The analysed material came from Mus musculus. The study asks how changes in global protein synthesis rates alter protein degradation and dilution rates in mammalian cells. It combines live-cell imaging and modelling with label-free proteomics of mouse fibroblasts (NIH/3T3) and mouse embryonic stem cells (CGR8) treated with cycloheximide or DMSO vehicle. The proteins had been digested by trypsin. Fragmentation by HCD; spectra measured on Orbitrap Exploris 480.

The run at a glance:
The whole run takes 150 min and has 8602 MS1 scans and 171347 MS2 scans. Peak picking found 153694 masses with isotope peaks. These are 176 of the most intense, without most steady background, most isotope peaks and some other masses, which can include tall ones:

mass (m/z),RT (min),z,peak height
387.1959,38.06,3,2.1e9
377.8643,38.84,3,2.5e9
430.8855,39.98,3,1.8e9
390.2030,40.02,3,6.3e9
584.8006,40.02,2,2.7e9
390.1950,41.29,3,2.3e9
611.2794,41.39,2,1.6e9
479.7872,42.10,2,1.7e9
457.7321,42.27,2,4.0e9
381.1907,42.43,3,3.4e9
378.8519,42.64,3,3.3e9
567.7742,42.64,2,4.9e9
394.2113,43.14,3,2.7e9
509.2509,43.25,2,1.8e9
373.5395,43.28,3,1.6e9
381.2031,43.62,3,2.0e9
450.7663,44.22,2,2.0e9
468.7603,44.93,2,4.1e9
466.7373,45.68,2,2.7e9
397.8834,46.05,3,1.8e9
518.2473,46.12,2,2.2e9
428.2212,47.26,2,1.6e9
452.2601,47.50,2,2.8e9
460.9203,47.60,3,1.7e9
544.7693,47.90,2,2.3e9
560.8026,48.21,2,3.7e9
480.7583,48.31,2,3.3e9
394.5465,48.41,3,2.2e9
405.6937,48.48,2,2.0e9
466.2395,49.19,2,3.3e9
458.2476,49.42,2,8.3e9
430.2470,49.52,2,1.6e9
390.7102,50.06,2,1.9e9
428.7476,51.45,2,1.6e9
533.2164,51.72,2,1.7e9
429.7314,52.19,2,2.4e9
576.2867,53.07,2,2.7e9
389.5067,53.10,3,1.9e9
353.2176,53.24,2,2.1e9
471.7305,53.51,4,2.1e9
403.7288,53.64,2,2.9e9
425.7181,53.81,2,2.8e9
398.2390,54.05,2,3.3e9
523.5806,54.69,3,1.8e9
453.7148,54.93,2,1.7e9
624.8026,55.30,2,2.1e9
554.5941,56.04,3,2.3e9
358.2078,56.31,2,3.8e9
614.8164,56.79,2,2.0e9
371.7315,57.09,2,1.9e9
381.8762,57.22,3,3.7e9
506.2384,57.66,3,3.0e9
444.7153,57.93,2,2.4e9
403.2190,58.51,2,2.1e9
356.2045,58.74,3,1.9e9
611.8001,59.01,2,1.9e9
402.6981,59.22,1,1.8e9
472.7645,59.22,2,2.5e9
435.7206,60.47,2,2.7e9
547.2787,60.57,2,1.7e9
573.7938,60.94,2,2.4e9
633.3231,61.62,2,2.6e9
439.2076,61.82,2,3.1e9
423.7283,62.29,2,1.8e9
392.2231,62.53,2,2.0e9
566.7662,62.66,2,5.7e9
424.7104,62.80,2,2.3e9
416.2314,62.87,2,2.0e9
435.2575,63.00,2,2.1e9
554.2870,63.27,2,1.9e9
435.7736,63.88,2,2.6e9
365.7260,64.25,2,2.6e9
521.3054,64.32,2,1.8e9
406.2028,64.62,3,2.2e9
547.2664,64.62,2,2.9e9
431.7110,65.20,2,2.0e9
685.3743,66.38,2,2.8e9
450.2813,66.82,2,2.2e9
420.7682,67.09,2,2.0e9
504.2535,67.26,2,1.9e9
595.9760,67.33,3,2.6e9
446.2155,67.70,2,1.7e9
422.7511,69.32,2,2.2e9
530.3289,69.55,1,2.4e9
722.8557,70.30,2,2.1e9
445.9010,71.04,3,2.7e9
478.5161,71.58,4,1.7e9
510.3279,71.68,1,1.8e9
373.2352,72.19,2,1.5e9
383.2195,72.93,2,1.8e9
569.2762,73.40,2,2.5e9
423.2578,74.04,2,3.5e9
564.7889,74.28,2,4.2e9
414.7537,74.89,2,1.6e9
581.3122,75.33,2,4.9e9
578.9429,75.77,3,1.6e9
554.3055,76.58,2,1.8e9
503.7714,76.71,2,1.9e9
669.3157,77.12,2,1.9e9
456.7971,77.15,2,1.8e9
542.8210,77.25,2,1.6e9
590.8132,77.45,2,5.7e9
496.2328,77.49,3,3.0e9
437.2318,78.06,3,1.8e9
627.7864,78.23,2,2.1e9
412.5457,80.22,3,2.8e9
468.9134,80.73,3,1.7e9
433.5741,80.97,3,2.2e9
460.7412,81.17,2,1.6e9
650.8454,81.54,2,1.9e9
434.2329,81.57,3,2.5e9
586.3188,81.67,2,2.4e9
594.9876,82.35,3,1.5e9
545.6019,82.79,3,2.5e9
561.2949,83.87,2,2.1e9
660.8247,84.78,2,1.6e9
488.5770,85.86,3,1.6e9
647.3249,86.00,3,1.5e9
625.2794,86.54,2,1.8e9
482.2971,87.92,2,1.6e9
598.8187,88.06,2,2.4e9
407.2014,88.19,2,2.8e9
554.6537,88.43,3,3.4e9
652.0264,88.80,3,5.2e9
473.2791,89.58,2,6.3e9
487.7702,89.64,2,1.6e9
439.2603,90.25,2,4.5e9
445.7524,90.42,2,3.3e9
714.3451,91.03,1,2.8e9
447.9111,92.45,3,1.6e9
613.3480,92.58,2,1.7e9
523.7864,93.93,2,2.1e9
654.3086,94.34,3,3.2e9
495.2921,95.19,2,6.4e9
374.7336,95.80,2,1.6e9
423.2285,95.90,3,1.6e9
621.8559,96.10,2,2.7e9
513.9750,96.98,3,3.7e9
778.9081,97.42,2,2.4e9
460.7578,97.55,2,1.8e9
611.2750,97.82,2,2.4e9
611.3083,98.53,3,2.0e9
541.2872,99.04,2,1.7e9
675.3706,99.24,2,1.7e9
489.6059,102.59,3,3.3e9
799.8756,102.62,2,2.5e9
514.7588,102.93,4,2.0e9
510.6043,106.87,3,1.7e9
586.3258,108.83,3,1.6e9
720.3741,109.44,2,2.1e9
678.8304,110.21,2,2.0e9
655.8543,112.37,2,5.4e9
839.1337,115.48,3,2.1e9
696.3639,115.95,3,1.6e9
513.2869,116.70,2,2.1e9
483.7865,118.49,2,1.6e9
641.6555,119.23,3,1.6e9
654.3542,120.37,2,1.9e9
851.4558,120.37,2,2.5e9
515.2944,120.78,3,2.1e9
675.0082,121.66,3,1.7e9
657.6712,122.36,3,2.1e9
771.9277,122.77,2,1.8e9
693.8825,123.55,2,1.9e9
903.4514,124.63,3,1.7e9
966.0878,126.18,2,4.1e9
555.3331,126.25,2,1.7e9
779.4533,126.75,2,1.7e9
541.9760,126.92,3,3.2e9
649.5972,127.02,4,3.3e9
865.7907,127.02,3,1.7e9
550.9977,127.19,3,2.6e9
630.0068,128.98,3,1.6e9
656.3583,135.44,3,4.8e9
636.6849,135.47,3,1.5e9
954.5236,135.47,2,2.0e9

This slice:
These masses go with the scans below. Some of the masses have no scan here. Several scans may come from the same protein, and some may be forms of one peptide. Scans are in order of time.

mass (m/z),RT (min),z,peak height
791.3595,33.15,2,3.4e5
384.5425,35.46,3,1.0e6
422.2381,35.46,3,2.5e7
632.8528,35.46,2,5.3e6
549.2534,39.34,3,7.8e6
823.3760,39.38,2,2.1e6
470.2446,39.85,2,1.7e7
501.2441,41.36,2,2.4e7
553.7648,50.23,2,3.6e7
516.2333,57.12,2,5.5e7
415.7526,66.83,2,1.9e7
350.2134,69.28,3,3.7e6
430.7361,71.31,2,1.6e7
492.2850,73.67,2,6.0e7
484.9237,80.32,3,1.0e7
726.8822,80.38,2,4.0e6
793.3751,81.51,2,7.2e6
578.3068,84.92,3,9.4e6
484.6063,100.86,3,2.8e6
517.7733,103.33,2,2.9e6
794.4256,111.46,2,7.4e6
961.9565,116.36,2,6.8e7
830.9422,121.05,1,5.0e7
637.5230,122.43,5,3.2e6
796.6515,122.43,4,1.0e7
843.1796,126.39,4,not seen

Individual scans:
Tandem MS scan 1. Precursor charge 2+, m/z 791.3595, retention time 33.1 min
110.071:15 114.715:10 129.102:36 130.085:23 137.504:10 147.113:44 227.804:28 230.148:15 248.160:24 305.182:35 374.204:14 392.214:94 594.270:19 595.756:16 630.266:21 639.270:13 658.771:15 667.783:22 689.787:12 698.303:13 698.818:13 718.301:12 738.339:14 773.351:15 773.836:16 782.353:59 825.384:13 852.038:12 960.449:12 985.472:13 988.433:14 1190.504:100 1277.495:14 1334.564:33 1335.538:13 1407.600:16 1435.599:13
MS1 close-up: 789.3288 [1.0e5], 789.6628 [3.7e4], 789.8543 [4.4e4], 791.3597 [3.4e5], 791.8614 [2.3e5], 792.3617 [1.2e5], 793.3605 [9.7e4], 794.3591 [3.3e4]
Peptide call: SVHREESYSDSGTK
Estimated probability: 0.99
Alternatives: -
Peaks accounted for: y1 = 147.113 | y2 = 248.160 | y3 = 305.182 | y4 = 392.214 | y6 = 594.270 | y12++ = 698.303 | b6 = 738.339 | b7 = 825.384 | b8 = 988.433 | b10 = 1190.504 | b10++ = 595.756 | b11++ = 639.270 | b12 = 1334.564 | b12++ = 667.783 | b13 = 1435.599 | b13++ = 718.301 | y1-H2O = 129.102 | y1-NH3 = 130.085 | y2-H2O = 230.148 | y4-H2O = 374.204 | y12-NH3++ = 689.787 | b11-H2O++ = 630.266 | b12-H2O++ = 658.771 | a8 = 960.449 | a13 = 1407.600 | precursor-H2O++ = 782.353 | immonium H = 110.071

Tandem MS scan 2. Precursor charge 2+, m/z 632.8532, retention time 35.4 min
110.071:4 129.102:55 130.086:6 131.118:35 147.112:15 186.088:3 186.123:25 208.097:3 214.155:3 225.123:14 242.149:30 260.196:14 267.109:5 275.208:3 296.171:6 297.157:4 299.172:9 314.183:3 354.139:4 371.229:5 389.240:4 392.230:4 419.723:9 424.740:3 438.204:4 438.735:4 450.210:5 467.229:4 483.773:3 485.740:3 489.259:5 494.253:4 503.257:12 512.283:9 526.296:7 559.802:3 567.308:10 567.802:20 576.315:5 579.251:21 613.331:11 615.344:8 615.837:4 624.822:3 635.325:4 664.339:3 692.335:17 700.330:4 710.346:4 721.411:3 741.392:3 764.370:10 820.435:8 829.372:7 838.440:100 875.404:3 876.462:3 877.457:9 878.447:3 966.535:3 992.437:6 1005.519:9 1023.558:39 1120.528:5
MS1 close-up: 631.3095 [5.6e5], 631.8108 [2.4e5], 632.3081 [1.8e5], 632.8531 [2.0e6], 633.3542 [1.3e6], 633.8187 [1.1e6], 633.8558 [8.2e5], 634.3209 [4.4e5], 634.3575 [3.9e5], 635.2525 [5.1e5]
Peptide call: LQGKPQSHELK
Estimated probability: 0.99
Alternatives: -
Peaks accounted for: y1 = 147.112 | y2 = 260.196 | y3 = 389.240 | y4 = 526.296 | y5 = 613.331 | y6 = 741.392 | y7 = 838.440 | y7++ = 419.723 | y8 = 966.535 | y8++ = 483.773 | y9 = 1023.558 | y9++ = 512.283 | y10++ = 576.315 | b2 = 242.149 | b3 = 299.172 | b8 = 876.462 | b8++ = 438.735 | b9 = 1005.519 | b9++ = 503.257 | b10++ = 559.802 | y1-H2O = 129.102 | y1-NH3 = 130.086 | y3-H2O = 371.229 | y7-H2O = 820.435 | y10-H2O++ = 567.308 | y10-NH3++ = 567.802 | b2-NH3 = 225.123 | b7-H2O = 721.411 | b9-H2O++ = 494.253 | a2 = 214.155 | int. QG = 186.088 | int. GK = 186.123 | int. HE = 267.109 | int. QGK = 314.183 | int. SHE = 354.139 | int. PQSH = 450.210 | int. PQSHE = 579.251 | int. PQSHEL = 692.335 | immonium H = 110.071
Looks chimeric with: IADREDEYKK/2 at m/z 633.82, with y2 = 275.208 | b6 = 700.330 | b7 = 829.372 | b8 = 992.437 | b9 = 1120.528

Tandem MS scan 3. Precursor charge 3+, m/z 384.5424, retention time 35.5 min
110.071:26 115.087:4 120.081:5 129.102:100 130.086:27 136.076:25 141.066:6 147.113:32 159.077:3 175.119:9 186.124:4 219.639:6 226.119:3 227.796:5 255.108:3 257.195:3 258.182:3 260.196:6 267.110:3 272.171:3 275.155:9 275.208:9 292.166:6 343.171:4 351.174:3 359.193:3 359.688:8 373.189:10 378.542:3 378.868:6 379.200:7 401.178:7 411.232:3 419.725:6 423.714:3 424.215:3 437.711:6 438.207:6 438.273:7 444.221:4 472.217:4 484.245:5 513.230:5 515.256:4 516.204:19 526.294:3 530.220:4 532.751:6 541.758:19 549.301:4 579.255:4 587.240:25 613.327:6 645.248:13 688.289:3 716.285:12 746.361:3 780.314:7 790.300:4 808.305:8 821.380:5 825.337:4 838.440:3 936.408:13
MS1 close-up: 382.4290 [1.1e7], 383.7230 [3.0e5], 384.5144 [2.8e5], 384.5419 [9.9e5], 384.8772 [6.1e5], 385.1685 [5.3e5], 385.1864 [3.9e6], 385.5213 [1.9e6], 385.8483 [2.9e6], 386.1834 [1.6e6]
Relative to scan 2, this peptide measures about 113.09 Da lighter. The two peak together, so the shorter may have broken off the longer in the ion source. Recurring here: scan 2's y1, y2, y4, y5, y7 and y7++.
Peptide call: QGKPQSHELK
Estimated probability: 0.99
Alternatives: -
Peaks accounted for: y1 = 147.113 | y2 = 260.196 | y4 = 526.294 | y5 = 613.327 | y7 = 838.440 | y7++ = 419.725 | b4 = 411.232 | y1-H2O = 129.102 | y1-NH3 = 130.086 | b7-NH3 = 746.361 | b7-H2O++ = 373.189 | b8-H2O++ = 437.711 | b8-NH3++ = 438.207 | precursor-H2O+++ = 378.542 | precursor-NH3+++ = 378.868 | immonium H = 110.071 | precursor-NH3+++ M+1 = 379.200

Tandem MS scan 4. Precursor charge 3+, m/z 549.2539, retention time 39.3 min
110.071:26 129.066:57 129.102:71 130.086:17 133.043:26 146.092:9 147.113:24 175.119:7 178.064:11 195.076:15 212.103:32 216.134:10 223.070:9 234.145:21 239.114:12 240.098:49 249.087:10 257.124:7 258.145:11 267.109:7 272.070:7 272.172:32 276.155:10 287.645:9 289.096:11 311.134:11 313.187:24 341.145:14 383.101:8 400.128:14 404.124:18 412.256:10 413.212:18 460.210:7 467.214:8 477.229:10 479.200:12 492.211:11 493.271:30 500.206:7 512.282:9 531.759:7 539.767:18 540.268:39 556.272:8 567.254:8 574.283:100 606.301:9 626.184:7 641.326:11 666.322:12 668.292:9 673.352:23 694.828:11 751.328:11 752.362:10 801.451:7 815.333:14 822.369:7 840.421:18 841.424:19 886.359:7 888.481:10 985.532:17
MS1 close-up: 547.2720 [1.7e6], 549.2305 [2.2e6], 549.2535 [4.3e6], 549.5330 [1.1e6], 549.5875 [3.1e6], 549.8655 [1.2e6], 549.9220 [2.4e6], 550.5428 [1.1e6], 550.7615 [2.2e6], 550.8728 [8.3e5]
Peptide call: EQC[Carbamidomethyl]QDPSKVPNESK
Estimated probability: 0.99
Alternatives: -
Peaks accounted for: y1 = 147.113 | y2 = 234.145 | y4 = 477.229 | y5 = 574.283 | y5++ = 287.645 | y6 = 673.352 | y7 = 801.451 | y8 = 888.481 | y9 = 985.532 | y9++ = 493.271 | y12++ = 694.828 | y1-H2O = 129.102 | y1-NH3 = 130.086 | y2-H2O = 216.134 | y4-NH3 = 460.210 | y5-H2O = 556.272 | y11-NH3++ = 606.301 | b2-H2O = 240.098 | b3-H2O = 400.128 | int. PSK = 313.187 | int. QDP = 341.145 | int. C[Carbamidomethyl]QD = 404.124 | int. PSKV = 412.256 | immonium C(cam) = 133.043

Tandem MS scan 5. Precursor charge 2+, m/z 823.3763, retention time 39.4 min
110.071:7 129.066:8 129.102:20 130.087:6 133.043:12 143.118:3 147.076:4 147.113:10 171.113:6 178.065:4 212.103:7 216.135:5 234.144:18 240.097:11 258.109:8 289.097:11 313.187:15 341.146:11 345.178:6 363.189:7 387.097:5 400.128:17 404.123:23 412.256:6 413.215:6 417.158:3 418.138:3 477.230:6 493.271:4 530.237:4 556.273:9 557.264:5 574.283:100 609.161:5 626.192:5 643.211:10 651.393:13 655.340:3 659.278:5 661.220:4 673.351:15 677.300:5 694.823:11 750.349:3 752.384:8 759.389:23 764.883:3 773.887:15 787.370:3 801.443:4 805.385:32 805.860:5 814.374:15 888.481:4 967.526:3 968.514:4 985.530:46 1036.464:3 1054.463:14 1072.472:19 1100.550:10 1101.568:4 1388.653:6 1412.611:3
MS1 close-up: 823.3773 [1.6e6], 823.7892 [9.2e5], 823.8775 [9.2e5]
The same neutral mass as scan 4, in a different charge state and at about the same time. Recurring here: scan 4's y4, y5, y6, y7, y8, y9, y9++ and y12++.
Peptide call: EQC[Carbamidomethyl]QDPSKVPNESK
Estimated probability: 0.99
Alternatives: -
Peaks accounted for: y1 = 147.113 | y2 = 234.144 | y3 = 363.189 | y4 = 477.230 | y5 = 574.283 | y6 = 673.351 | y7 = 801.443 | y8 = 888.481 | y9 = 985.530 | y9++ = 493.271 | y10 = 1100.550 | y12 = 1388.653 | y12++ = 694.823 | b2 = 258.109 | b3 = 418.138 | b5 = 661.220 | b9 = 1072.472 | b12 = 1412.611 | y1-H2O = 129.102 | y1-NH3 = 130.087 | y2-H2O = 216.135 | y3-H2O = 345.178 | y5-H2O = 556.273 | y5-NH3 = 557.264 | y6-H2O = 655.340 | y9-H2O = 967.526 | y9-NH3 = 968.514 | y13-NH3++ = 750.349 | b2-H2O = 240.097 | b3-H2O = 400.128 | b5-H2O = 643.211 | b9-H2O = 1054.463 | precursor-H2O++ = 814.374 | int. PN = 212.103 | int. QC[Carbamidomethyl] = 289.097 | int. PSK = 313.187 | int. QDP = 341.146 | int. C[Carbamidomethyl]QD = 404.123 | int. PSKV = 412.256 | int. QC[Carbamidomethyl]Q = 417.158 | immonium C(cam) = 133.043

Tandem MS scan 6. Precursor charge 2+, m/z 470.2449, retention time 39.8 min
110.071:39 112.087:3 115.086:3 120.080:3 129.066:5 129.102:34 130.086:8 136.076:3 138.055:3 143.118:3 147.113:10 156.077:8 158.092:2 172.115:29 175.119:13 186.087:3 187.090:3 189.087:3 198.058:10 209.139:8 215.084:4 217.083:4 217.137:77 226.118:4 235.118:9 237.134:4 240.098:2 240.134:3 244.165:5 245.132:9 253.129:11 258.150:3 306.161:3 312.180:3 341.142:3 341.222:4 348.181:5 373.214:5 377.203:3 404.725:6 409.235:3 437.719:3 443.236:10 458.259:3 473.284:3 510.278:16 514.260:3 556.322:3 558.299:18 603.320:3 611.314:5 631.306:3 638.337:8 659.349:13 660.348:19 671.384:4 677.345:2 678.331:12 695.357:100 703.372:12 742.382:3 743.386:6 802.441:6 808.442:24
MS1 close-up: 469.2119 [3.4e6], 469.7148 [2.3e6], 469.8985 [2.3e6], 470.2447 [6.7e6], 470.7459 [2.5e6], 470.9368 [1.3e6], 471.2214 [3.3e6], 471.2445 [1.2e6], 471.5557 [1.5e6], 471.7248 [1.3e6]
Peptide call: MLGQTRPH
Estimated probability: 0.99
Alternatives: -
Peaks accounted for: y1 = 156.077 | y2 = 253.129 | y3 = 409.235 | y4 = 510.278 | y5 = 638.337 | y6 = 695.357 | y6++ = 348.181 | y7 = 808.442 | y7++ = 404.725 | b2 = 245.132 | y2-H2O = 235.118 | y6-H2O = 677.345 | y6-NH3 = 678.331 | a2 = 217.137 | int. GQ-CO = 158.092 | int. GQ = 186.087 | int. GQTR = 443.236 | immonium H = 110.071 | immonium R-NH3 = 112.087

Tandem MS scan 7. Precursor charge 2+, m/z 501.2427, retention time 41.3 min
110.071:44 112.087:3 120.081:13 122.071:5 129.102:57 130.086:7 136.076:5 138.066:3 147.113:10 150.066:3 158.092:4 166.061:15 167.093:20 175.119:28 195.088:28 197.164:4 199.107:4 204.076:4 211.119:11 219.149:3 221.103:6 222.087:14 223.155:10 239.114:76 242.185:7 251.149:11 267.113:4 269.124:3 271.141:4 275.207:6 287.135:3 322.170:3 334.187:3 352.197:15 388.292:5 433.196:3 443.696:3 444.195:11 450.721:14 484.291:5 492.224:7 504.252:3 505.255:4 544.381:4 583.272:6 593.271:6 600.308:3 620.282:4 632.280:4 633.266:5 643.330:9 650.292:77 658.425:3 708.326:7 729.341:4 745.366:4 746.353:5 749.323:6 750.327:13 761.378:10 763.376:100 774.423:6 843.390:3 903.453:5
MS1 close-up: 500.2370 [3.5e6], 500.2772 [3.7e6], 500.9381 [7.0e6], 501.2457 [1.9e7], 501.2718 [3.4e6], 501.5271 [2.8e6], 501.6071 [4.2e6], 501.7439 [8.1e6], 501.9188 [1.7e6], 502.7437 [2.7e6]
Peptide call: THLGTGMER
Estimated probability: 0.98
Alternatives: -
Peaks accounted for: y1 = 175.119 | y4 = 492.224 | y5 = 593.271 | y6 = 650.292 | y7 = 763.376 | y8++ = 450.721 | b2 = 239.114 | b3 = 352.197 | y1-NH3 = 158.092 | y2-NH3 = 287.135 | y6-H2O = 632.280 | y6-NH3 = 633.266 | y7-H2O = 745.366 | y7-NH3 = 746.353 | b2-H2O = 221.103 | b3-H2O = 334.187 | a2 = 211.119 | int. HL-CO = 223.155 | int. HL = 251.149 | immonium H = 110.071 | immonium R-NH3 = 112.087
Looks chimeric with: KIDENENNGVLKK/3 at m/z 500.94, with y1 = 147.113 | b2 = 242.185 | y2 = 275.207 | y3 = 388.292 | y5 = 544.381 | y6 = 658.425 | b6 = 729.341

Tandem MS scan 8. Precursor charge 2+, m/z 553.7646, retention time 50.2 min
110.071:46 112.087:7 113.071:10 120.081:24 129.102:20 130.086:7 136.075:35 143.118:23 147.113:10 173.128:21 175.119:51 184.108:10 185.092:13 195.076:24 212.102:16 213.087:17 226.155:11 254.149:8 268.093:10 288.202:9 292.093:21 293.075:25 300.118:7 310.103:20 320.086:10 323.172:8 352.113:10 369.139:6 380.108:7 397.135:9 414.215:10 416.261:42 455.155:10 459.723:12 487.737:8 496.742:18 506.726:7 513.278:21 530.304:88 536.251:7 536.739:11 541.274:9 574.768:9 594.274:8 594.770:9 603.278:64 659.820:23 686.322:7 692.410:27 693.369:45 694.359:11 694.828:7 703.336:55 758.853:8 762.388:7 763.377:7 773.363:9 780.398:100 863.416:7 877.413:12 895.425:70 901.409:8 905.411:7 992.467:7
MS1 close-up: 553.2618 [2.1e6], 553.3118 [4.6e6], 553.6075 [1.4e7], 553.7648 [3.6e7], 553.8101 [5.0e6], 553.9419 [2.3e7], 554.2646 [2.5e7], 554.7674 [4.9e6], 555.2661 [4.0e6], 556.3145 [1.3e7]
Peptide call: NPDSYNGAIR
Estimated probability: 0.99
Alternatives: -
Peaks accounted for: y1 = 175.119 | y2 = 288.202 | y4 = 416.261 | y5 = 530.304 | y6 = 693.369 | y7 = 780.398 | y8 = 895.425 | y9++ = 496.742 | b2 = 212.102 | y5-NH3 = 513.278 | y7-H2O = 762.388 | y7-NH3 = 763.377 | y8-H2O = 877.413 | y9-H2O++ = 487.737 | b2-NH3 = 195.076 | b3-NH3 = 310.103 | b4-NH3 = 397.135 | a2 = 184.108 | int. PD-CO = 185.092 | int. PD = 213.087 | int. PDS = 300.118 | immonium R-NH3 = 112.087 | immonium Y = 136.075

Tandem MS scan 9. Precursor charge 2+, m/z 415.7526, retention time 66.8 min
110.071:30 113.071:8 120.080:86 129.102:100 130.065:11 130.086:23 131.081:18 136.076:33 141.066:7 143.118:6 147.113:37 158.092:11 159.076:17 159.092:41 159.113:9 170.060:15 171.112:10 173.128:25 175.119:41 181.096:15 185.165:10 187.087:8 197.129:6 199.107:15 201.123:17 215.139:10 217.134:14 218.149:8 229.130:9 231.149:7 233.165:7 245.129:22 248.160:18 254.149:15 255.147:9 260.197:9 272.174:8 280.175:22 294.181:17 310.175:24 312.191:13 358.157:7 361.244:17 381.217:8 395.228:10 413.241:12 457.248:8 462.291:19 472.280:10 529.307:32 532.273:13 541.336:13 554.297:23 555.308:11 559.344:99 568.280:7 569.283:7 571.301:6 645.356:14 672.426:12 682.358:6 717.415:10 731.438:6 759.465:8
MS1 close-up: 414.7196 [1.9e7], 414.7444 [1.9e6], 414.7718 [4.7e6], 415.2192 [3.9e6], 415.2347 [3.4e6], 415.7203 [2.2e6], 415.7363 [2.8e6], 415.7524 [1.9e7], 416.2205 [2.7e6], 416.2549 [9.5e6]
Peptide call: ASLPTLTK
Estimated probability: 0.99
Alternatives: -
Peaks accounted for: y1 = 147.113 | y2 = 248.160 | y3 = 361.244 | y4 = 462.291 | y5 = 559.344 | y5++ = 280.175 | y6 = 672.426 | y7 = 759.465 | b2 = 159.076 | y1-H2O = 129.102 | y1-NH3 = 130.086 | y5-H2O = 541.336 | b2-H2O = 141.066 | b3-H2O = 254.149 | a2 = 131.081 | int. LPT-H2O = 294.181 | int. LPT = 312.191 | int. PTLT = 413.241

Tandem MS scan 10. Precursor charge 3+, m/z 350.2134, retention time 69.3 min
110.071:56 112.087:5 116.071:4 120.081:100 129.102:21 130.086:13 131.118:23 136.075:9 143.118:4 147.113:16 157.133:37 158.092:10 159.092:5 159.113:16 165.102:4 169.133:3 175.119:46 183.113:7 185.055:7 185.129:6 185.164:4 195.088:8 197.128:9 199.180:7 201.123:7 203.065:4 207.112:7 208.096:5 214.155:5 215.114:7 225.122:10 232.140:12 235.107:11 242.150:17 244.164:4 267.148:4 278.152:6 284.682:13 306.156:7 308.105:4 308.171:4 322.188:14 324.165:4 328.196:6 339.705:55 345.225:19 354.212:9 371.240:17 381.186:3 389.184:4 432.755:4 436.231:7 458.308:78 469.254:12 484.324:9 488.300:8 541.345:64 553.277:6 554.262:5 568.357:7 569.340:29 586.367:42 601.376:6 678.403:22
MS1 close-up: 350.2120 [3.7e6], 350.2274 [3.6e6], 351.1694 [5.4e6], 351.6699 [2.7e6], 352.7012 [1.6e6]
Peptide call: ALSVHGLPVR
Estimated probability: 0.99
Alternatives: -
Peaks accounted for: y1 = 175.119 | y3 = 371.240 | y4 = 484.324 | y5 = 541.345 | y8++ = 432.755 | b2 = 185.129 | y1-NH3 = 158.092 | y3-NH3 = 354.212 | a2 = 157.133 | a3 = 244.164 | int. SVH-H2O = 306.156 | int. HGL = 308.171 | int. SVH = 324.165 | int. SVHG = 381.186 | immonium H = 110.071 | immonium R-NH3 = 112.087

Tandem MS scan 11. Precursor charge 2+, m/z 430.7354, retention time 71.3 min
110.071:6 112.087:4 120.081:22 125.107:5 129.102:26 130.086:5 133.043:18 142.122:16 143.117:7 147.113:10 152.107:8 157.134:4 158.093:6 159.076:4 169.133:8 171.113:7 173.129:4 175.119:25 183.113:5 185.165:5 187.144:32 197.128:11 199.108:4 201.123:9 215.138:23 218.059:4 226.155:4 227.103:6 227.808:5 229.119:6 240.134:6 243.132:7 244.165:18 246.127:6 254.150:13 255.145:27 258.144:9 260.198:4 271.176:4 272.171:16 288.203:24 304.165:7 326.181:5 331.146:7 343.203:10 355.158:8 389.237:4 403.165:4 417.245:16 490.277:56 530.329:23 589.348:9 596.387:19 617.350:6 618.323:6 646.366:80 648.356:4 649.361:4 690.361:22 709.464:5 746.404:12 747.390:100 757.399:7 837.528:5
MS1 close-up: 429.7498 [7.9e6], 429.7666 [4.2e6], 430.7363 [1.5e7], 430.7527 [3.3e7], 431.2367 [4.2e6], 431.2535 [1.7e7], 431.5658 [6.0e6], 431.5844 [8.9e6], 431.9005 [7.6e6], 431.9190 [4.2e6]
Peptide call: LGC[Carbamidomethyl]LEIR
Estimated probability: 0.98
Alternatives: -
Peaks accounted for: y1 = 175.119 | y2 = 288.203 | y3 = 417.245 | y4 = 530.329 | y5 = 690.361 | b2 = 171.113 | b3 = 331.146 | y1-NH3 = 158.093 | y2-NH3 = 271.176 | a2 = 143.117 | int. C[Carbamidomethyl]LE = 403.165 | immonium R-NH3 = 112.087 | immonium C(cam) = 133.043

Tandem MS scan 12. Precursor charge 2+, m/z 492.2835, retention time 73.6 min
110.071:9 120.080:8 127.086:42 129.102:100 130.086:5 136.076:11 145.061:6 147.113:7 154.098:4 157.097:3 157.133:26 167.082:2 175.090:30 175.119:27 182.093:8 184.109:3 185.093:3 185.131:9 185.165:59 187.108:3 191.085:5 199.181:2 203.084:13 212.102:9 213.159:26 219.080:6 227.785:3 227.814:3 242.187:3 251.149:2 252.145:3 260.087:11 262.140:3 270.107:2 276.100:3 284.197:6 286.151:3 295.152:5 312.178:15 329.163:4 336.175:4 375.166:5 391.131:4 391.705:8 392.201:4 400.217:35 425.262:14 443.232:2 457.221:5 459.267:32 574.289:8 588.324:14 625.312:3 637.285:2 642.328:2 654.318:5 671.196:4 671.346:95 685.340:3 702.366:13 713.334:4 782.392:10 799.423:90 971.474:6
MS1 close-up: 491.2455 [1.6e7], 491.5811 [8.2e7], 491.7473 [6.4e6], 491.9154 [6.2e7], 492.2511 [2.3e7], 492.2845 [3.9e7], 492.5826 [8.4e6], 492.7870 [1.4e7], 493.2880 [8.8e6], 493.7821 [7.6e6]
Peptide call: not identified
A peptide near this m/z would explain some peaks: VLAMSGDPNYLHR/3 at m/z 491.58, with y1 = 175.119 | b2 = 213.159 | b3 = 284.197 | y2 = 312.178 | y3 = 425.262 | y4 = 588.324 | y5 = 702.366 | y6 = 799.423 | y8 = 971.474

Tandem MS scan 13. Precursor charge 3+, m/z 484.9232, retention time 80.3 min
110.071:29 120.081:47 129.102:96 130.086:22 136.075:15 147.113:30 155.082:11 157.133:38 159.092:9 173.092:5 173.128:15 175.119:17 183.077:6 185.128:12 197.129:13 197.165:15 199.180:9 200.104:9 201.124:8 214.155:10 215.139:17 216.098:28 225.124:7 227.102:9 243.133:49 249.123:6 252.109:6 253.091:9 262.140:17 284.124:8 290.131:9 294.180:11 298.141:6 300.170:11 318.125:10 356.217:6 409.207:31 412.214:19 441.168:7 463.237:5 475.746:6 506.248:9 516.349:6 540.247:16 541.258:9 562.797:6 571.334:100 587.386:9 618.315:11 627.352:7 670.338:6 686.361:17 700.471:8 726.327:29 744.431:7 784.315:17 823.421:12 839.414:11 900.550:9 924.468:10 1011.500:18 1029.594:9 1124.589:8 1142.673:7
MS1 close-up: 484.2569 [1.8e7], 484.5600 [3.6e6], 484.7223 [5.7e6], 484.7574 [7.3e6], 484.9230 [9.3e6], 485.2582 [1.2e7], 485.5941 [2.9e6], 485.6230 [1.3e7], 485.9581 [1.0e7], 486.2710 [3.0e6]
Peptide call: LSQLSTHDPLWR
Estimated probability: 0.99
Alternatives: -
Peaks accounted for: y1 = 175.119 | y4 = 571.334 | y5 = 686.361 | y6 = 823.421 | y6++ = 412.214 | y7 = 924.468 | y8 = 1011.500 | y9 = 1124.589 | y9++ = 562.797 | y11++ = 670.338 | b2 = 201.124 | y10-NH3++ = 618.315 | a2 = 173.128 | immonium H = 110.071 | immonium W = 159.092
Looks chimeric with: IAQLEAELALQKK/3 at m/z 485.62, with y1 = 147.113 | b2 = 185.128 | y4 = 516.349 | y5 = 587.386 | y6 = 700.471 | y8 = 900.550 | y9 = 1029.594 | y10 = 1142.673

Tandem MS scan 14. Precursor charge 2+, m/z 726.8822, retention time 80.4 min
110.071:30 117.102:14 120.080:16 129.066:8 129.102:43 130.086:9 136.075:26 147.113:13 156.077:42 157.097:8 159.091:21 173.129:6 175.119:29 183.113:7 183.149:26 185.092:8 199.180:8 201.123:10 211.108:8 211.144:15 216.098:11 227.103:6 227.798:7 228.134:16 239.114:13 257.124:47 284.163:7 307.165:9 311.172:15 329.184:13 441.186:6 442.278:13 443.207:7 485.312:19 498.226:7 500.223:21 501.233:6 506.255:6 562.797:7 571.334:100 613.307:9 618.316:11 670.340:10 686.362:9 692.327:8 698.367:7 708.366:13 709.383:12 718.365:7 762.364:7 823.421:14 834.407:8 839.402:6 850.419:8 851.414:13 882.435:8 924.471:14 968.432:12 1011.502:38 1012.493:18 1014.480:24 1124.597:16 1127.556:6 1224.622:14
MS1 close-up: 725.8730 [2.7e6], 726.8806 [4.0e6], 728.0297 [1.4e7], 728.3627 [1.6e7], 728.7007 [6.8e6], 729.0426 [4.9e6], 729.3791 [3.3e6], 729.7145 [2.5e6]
Same neutral mass as scan 13, at another charge and at about the same time. Recurring here: scan 13's y4, y5, y6, y7, y8, y9, y9++ and y11++.
Peptide call: LSQLSTHDPLWR
Estimated probability: 0.99
Alternatives: -
Peaks accounted for: y1 = 175.119 | y4 = 571.334 | y5 = 686.362 | y6 = 823.421 | y7 = 924.471 | y8 = 1011.502 | y8++ = 506.255 | y9 = 1124.597 | y9++ = 562.797 | y11++ = 670.340 | b2 = 201.123 | b3 = 329.184 | b8 = 882.435 | y10-NH3++ = 618.316 | b2-H2O = 183.113 | b3-H2O = 311.172 | a2 = 173.129 | precursor-NH3++ = 718.365 | immonium H = 110.071 | immonium W = 159.091

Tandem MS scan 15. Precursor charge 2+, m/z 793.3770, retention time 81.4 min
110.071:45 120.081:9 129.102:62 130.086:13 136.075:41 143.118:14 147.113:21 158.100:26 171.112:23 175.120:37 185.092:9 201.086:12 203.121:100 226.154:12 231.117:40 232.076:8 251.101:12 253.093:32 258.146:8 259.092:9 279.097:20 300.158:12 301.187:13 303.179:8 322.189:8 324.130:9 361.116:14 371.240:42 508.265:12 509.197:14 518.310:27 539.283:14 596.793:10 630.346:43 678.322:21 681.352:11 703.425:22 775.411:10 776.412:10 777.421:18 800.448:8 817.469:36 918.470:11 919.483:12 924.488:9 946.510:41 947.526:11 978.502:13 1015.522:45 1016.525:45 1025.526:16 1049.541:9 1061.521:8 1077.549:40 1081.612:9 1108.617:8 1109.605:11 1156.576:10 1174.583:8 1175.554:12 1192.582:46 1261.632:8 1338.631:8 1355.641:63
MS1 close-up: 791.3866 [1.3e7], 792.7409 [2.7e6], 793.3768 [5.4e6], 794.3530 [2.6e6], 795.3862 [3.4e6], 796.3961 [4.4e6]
Peptide call: MVYDMENGKFPVR
Estimated probability: 0.99
Alternatives: -
Peaks accounted for: y1 = 175.120 | y3 = 371.240 | y4 = 518.310 | y6 = 703.425 | y7 = 817.469 | y8 = 946.510 | y9 = 1077.549 | y9++ = 539.283 | y10 = 1192.582 | y10++ = 596.793 | y11 = 1355.641 | y11++ = 678.322 | b2 = 231.117 | y7-NH3 = 800.448 | y10-H2O = 1174.583 | y10-NH3 = 1175.554 | y11-NH3 = 1338.631 | a2 = 203.121 | int. YD-CO = 251.101 | int. YD = 279.097 | immonium F = 120.081 | immonium Y = 136.075

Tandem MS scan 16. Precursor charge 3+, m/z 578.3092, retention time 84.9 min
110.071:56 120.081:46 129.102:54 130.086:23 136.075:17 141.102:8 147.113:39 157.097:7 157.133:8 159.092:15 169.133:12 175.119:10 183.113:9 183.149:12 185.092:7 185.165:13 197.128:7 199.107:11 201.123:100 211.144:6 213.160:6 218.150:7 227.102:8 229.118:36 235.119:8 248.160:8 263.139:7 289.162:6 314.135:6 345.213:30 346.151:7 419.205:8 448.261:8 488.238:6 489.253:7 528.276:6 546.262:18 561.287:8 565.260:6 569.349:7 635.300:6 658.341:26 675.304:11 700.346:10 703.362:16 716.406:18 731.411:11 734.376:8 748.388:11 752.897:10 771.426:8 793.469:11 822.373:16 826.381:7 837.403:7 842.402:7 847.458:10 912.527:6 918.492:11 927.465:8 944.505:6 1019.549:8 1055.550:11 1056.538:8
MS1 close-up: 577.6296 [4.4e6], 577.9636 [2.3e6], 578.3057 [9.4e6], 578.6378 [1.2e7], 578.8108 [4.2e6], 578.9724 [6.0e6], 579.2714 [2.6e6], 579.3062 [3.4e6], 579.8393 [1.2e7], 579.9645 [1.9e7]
Peptide call: DLVGVGHHFLPSEPTK
Estimated probability: 0.90
Alternatives: -
Peaks accounted for: y1 = 147.113 | y2 = 248.160 | y3 = 345.213 | y5 = 561.287 | y6 = 658.341 | y7 = 771.426 | y8 = 918.492 | y9 = 1055.550 | y9++ = 528.276 | y13++ = 703.362 | y14++ = 752.897 | b2 = 229.118 | y1-H2O = 129.102 | y1-NH3 = 130.086 | b14-H2O++ = 734.376 | a2 = 201.123 | int. VG = 157.097 | int. LP-CO = 183.149 | int. PS = 185.092 | int. LV-CO = 185.165 | int. PT = 199.107 | int. LP = 211.144 | int. LV = 213.160 | int. EP = 227.102 | int. PSE = 314.135 | immonium H = 110.071 | immonium F = 120.081
Looks chimeric with: KIQQAFPVFEGAEGGR/3 at m/z 578.64, with y1 = 175.119 | y3 = 289.162 | y6 = 546.262 | y7 = 675.304 | b6 = 716.406 | y8 = 822.373 | b8 = 912.527

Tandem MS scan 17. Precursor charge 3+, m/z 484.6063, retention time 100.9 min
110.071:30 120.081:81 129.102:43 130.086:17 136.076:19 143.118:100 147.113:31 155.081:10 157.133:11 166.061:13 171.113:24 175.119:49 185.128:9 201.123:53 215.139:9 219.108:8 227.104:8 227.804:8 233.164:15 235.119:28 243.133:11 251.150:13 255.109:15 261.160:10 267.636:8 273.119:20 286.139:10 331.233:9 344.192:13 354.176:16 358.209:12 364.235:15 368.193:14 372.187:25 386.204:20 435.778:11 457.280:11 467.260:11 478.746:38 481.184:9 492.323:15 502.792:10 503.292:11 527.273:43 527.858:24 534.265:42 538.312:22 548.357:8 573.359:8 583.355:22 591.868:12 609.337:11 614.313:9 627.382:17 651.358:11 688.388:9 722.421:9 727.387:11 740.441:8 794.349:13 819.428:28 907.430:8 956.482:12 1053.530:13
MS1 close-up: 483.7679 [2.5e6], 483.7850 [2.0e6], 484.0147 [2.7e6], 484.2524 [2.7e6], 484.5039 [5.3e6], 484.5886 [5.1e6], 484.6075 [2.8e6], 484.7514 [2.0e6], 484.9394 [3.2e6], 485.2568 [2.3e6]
Peptide call: LHLIAQELPFDR
Estimated probability: 0.99
Alternatives: -
Peaks accounted for: y1 = 175.119 | y3++ = 219.108 | y4 = 534.265 | y4++ = 267.636 | b2 = 251.150 | b3 = 364.235 | b5 = 548.357 | y2-NH3 = 273.119 | int. LPF = 358.209 | immonium H = 110.071 | immonium F = 120.081
Looks chimeric with: AVDIPHMDIEALK/3 at m/z 484.59, with y1 = 147.113 | b2 = 171.113 | b3 = 286.139 | y3 = 331.233 | y5 = 573.359 | y6 = 688.388 | y7 = 819.428 | y8 = 956.482

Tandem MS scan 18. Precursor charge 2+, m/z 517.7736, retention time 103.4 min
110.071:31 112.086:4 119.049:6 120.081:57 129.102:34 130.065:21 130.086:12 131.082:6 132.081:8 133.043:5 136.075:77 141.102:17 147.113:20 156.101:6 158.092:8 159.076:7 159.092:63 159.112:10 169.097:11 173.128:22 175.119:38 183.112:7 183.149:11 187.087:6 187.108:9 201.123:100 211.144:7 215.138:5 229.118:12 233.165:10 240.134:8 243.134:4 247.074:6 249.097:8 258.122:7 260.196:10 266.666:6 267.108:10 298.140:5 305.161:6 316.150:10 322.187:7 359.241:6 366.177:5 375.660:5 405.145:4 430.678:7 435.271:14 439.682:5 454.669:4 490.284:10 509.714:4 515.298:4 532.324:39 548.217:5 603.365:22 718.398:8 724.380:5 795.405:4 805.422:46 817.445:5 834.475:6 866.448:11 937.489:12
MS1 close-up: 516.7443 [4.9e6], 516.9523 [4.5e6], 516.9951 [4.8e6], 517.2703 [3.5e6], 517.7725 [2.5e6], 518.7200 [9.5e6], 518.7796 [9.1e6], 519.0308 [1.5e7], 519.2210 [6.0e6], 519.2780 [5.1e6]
Peptide call: DISDLMLAR as its M+1 isotope
Estimated probability: 0.90
Alternatives: -
Peaks accounted for: y1 = 175.119 | y3 = 359.241 | y4 = 490.284 | y5 = 603.365 | y6 = 718.398 | y7 = 805.422 | b2 = 229.118 | b3 = 316.150 | y1-NH3 = 158.092 | b3-H2O = 298.140 | a2 = 201.123 | immonium R-NH3 = 112.086

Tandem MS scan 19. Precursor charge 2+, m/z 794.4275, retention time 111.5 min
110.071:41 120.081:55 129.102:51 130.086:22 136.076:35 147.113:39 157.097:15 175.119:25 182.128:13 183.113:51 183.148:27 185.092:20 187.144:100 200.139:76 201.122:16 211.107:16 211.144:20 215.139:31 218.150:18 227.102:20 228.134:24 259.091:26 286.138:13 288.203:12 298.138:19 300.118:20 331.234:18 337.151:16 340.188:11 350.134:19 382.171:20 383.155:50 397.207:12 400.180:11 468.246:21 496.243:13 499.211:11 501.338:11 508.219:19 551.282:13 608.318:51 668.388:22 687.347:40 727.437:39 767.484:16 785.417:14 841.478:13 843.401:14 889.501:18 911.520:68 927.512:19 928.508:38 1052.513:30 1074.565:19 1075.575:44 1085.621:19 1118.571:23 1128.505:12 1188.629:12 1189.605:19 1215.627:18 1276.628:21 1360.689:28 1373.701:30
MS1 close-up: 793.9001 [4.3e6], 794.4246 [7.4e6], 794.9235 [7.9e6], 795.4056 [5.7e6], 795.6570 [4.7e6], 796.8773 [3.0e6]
Peptide call: QVGDIFSNPEAVLAK
Estimated probability: 0.90
Alternatives: -
Peaks accounted for: y1 = 147.113 | y2 = 218.150 | y3 = 331.234 | y5 = 501.338 | y7 = 727.437 | y8 = 841.478 | y9 = 928.508 | y10 = 1075.575 | b2 = 228.134 | b4 = 400.180 | y1-H2O = 129.102 | y1-NH3 = 130.086 | y2-NH3 = 201.122 | b2-NH3 = 211.107 | b4-H2O = 382.171 | b4-NH3 = 383.155 | b5-NH3 = 496.243 | b8-H2O = 843.401 | a2 = 200.139 | precursor-H2O++ = 785.417 | int. GDI = 286.138 | int. PEA = 298.138 | int. PEAV = 397.207 | immonium F = 120.081

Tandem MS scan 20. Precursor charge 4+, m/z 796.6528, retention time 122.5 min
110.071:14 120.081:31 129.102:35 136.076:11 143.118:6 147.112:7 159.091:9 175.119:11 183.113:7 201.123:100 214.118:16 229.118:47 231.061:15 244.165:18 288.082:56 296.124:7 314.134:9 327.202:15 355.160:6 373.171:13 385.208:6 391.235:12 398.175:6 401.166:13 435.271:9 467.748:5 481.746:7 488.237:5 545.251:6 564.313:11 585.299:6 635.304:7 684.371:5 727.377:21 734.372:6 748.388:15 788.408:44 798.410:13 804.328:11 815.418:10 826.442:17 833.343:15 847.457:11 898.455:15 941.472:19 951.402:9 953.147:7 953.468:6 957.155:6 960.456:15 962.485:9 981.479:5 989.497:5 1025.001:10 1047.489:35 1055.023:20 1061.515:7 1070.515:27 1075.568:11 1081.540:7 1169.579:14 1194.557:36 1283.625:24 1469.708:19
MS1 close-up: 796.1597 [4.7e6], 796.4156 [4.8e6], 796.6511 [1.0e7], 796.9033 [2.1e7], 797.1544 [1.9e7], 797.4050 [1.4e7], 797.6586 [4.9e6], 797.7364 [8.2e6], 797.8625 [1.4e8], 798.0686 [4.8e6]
Peptide call: DLVGVGHHFLPSEPTKWNVEDVYEFIR
Estimated probability: 0.99
Alternatives: -
Peaks accounted for: y1 = 175.119 | y3 = 435.271 | y4 = 564.313 | y5 = 727.377 | y6 = 826.442 | y7 = 941.472 | y8 = 1070.515 | y9 = 1169.579 | y9++ = 585.299 | y10 = 1283.625 | y11 = 1469.708 | y14++ = 898.455 | y17++ = 1055.023 | b2 = 229.118 | b4 = 385.208 | b8 = 815.418 | b9 = 962.485 | b9++ = 481.746 | b10 = 1075.568 | b14-H2O++ = 734.372 | a2 = 201.123 | int. NV = 214.118 | int. PSE-H2O = 296.124 | int. PSE = 314.134 | int. PTK = 327.202 | immonium H = 110.071 | immonium F = 120.081 | immonium Y = 136.076 | immonium W = 159.091

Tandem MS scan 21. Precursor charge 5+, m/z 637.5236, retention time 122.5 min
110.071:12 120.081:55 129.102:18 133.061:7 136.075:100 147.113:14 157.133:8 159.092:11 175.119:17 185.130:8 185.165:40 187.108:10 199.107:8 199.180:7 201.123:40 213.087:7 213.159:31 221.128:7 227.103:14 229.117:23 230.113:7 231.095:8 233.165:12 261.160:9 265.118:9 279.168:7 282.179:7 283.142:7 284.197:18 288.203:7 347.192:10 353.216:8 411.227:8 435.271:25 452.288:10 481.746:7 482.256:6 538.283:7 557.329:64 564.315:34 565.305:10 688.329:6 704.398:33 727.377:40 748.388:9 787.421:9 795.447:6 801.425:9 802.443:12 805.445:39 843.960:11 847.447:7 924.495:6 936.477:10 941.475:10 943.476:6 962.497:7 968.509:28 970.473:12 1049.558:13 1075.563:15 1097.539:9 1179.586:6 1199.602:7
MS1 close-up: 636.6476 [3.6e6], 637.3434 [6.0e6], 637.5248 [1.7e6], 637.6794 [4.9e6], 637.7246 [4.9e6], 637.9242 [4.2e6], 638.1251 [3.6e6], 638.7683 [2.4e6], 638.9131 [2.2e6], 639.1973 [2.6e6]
The same neutral mass as scan 20, at another charge and at about the same time. Recurring here: that scan's b2, b9++, b10, y1, y3, y4, y5 and y7.
Peptide call: DLVGVGHHFLPSEPTKWNVEDVYEFIR
Estimated probability: 0.90
Alternatives: -
Peaks accounted for: y1 = 175.119 | y2 = 288.203 | y3 = 435.271 | y4 = 564.315 | y5 = 727.377 | y7 = 941.475 | b2 = 229.117 | b9++ = 481.746 | b10 = 1075.563 | b10++ = 538.283 | b20+++ = 748.388 | b21++ = 1179.586 | a2 = 201.123 | int. LV-CO = 185.165 | int. PT = 199.107 | int. LV = 213.159 | int. EP = 227.103 | int. FL-CO = 233.165 | int. FL = 261.160 | immonium H = 110.071 | immonium F = 120.081 | immonium Y = 136.075 | immonium W = 159.092

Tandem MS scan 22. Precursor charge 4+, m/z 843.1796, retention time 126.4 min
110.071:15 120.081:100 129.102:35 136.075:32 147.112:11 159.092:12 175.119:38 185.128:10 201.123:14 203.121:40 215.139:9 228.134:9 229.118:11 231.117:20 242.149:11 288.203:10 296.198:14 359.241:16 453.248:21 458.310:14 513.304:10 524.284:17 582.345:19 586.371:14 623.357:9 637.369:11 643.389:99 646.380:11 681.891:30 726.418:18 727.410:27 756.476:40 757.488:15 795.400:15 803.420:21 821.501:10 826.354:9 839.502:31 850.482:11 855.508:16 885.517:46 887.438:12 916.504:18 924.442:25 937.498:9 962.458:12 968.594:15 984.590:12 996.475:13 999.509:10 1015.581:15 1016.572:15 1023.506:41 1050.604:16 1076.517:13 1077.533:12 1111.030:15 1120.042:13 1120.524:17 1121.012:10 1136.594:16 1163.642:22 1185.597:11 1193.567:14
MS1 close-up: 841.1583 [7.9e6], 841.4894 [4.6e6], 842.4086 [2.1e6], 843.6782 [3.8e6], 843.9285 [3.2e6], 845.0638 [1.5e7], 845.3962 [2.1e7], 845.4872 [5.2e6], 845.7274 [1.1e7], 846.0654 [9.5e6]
Peptide call: MVYDMENGKFPVRLENIDSFVELGQVALR
Estimated probability: 0.90
Alternatives: -
Peaks accounted for: y1 = 175.119 | y2 = 288.203 | y3 = 359.241 | y4 = 458.310 | y5 = 586.371 | y6 = 643.389 | y7 = 756.476 | y8 = 885.517 | y9 = 984.590 | b2 = 231.117 | b16++ = 962.458 | b18++ = 1076.517 | b19++ = 1120.042 | b20++ = 1193.567 | b19-H2O++ = 1111.030 | a2 = 203.121 | int. AL = 185.128 | int. ID-CO = 201.123 | int. NI = 228.134 | int. ID = 229.118 | immonium F = 120.081 | immonium Y = 136.075

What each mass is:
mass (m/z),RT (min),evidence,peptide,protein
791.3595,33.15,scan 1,SVHREESYSDSGTK,Camsap1
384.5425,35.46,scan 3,QGKPQSHELK,Nudcd3
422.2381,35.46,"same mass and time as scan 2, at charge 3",LQGKPQSHELK,Nudcd3
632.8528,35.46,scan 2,LQGKPQSHELK,Nudcd3
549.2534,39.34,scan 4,EQC[Carbamidomethyl]QDPSKVPNESK,Ncstn
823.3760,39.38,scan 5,EQC[Carbamidomethyl]QDPSKVPNESK,Ncstn
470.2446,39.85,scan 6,MLGQTRPH,Ptk2
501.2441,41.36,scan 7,THLGTGMER,Ptk2
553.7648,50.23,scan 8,NPDSYNGAIR,Nudcd3
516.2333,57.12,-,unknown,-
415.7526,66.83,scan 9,ASLPTLTK,Phc2
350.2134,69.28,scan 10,ALSVHGLPVR,Riox1
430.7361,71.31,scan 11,LGC[Carbamidomethyl]LEIR,Ptk2 (or a close relative)
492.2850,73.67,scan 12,unknown,-
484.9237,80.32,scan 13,LSQLSTHDPLWR,Fbxo3
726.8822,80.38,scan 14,LSQLSTHDPLWR,Fbxo3
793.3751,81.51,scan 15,MVYDMENGKFPVR,Ncstn
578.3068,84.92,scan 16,DLVGVGHHFLPSEPTK,Phc2
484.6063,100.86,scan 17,LHLIAQELPFDR,Exoc5
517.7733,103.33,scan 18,DISDLMLAR as its M+1 isotope,-
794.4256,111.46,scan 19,QVGDIFSNPEAVLAK,Exoc5
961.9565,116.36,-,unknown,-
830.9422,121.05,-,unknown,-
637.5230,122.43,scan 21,DLVGVGHHFLPSEPTKWNVEDVYEFIR,Phc2
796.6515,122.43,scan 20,DLVGVGHHFLPSEPTKWNVEDVYEFIR,Phc2
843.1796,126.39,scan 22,MVYDMENGKFPVRLENIDSFVELGQVALR,Ncstn

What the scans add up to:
- Scans 2, 3 and 8: 3 peptides of NudC domain-containing protein 3 (Nudcd3, Q8R1N4). These scans cover residues 180-189 and 318-328 of its 363 residues.
- Scans 4, 5, 15 and 22: 3 peptides of Nicastrin (Ncstn, P57716). These scans cover residues 342-370 and 583-596 of its 708 residues.
- Scans 6, 7 and 11: 3 peptides of Focal adhesion kinase 1 (Ptk2, P34152). These scans cover residues 20-28, 171-177 and 1045-1052 of its 1052 residues. 1 of the peptides could also come from a close relative.
- Scans 9, 16, 20 and 21: 3 peptides of Polyhomeotic-like protein 2 (Phc2, Q9QWH1). These scans cover residues 695-702 and 770-796 of its 850 residues.
- Scans 17 and 19: 2 peptides of Exocyst complex component 5 (Exoc5, Q3TPX4). These scans cover residues 166-177 and 260-274 of its 708 residues.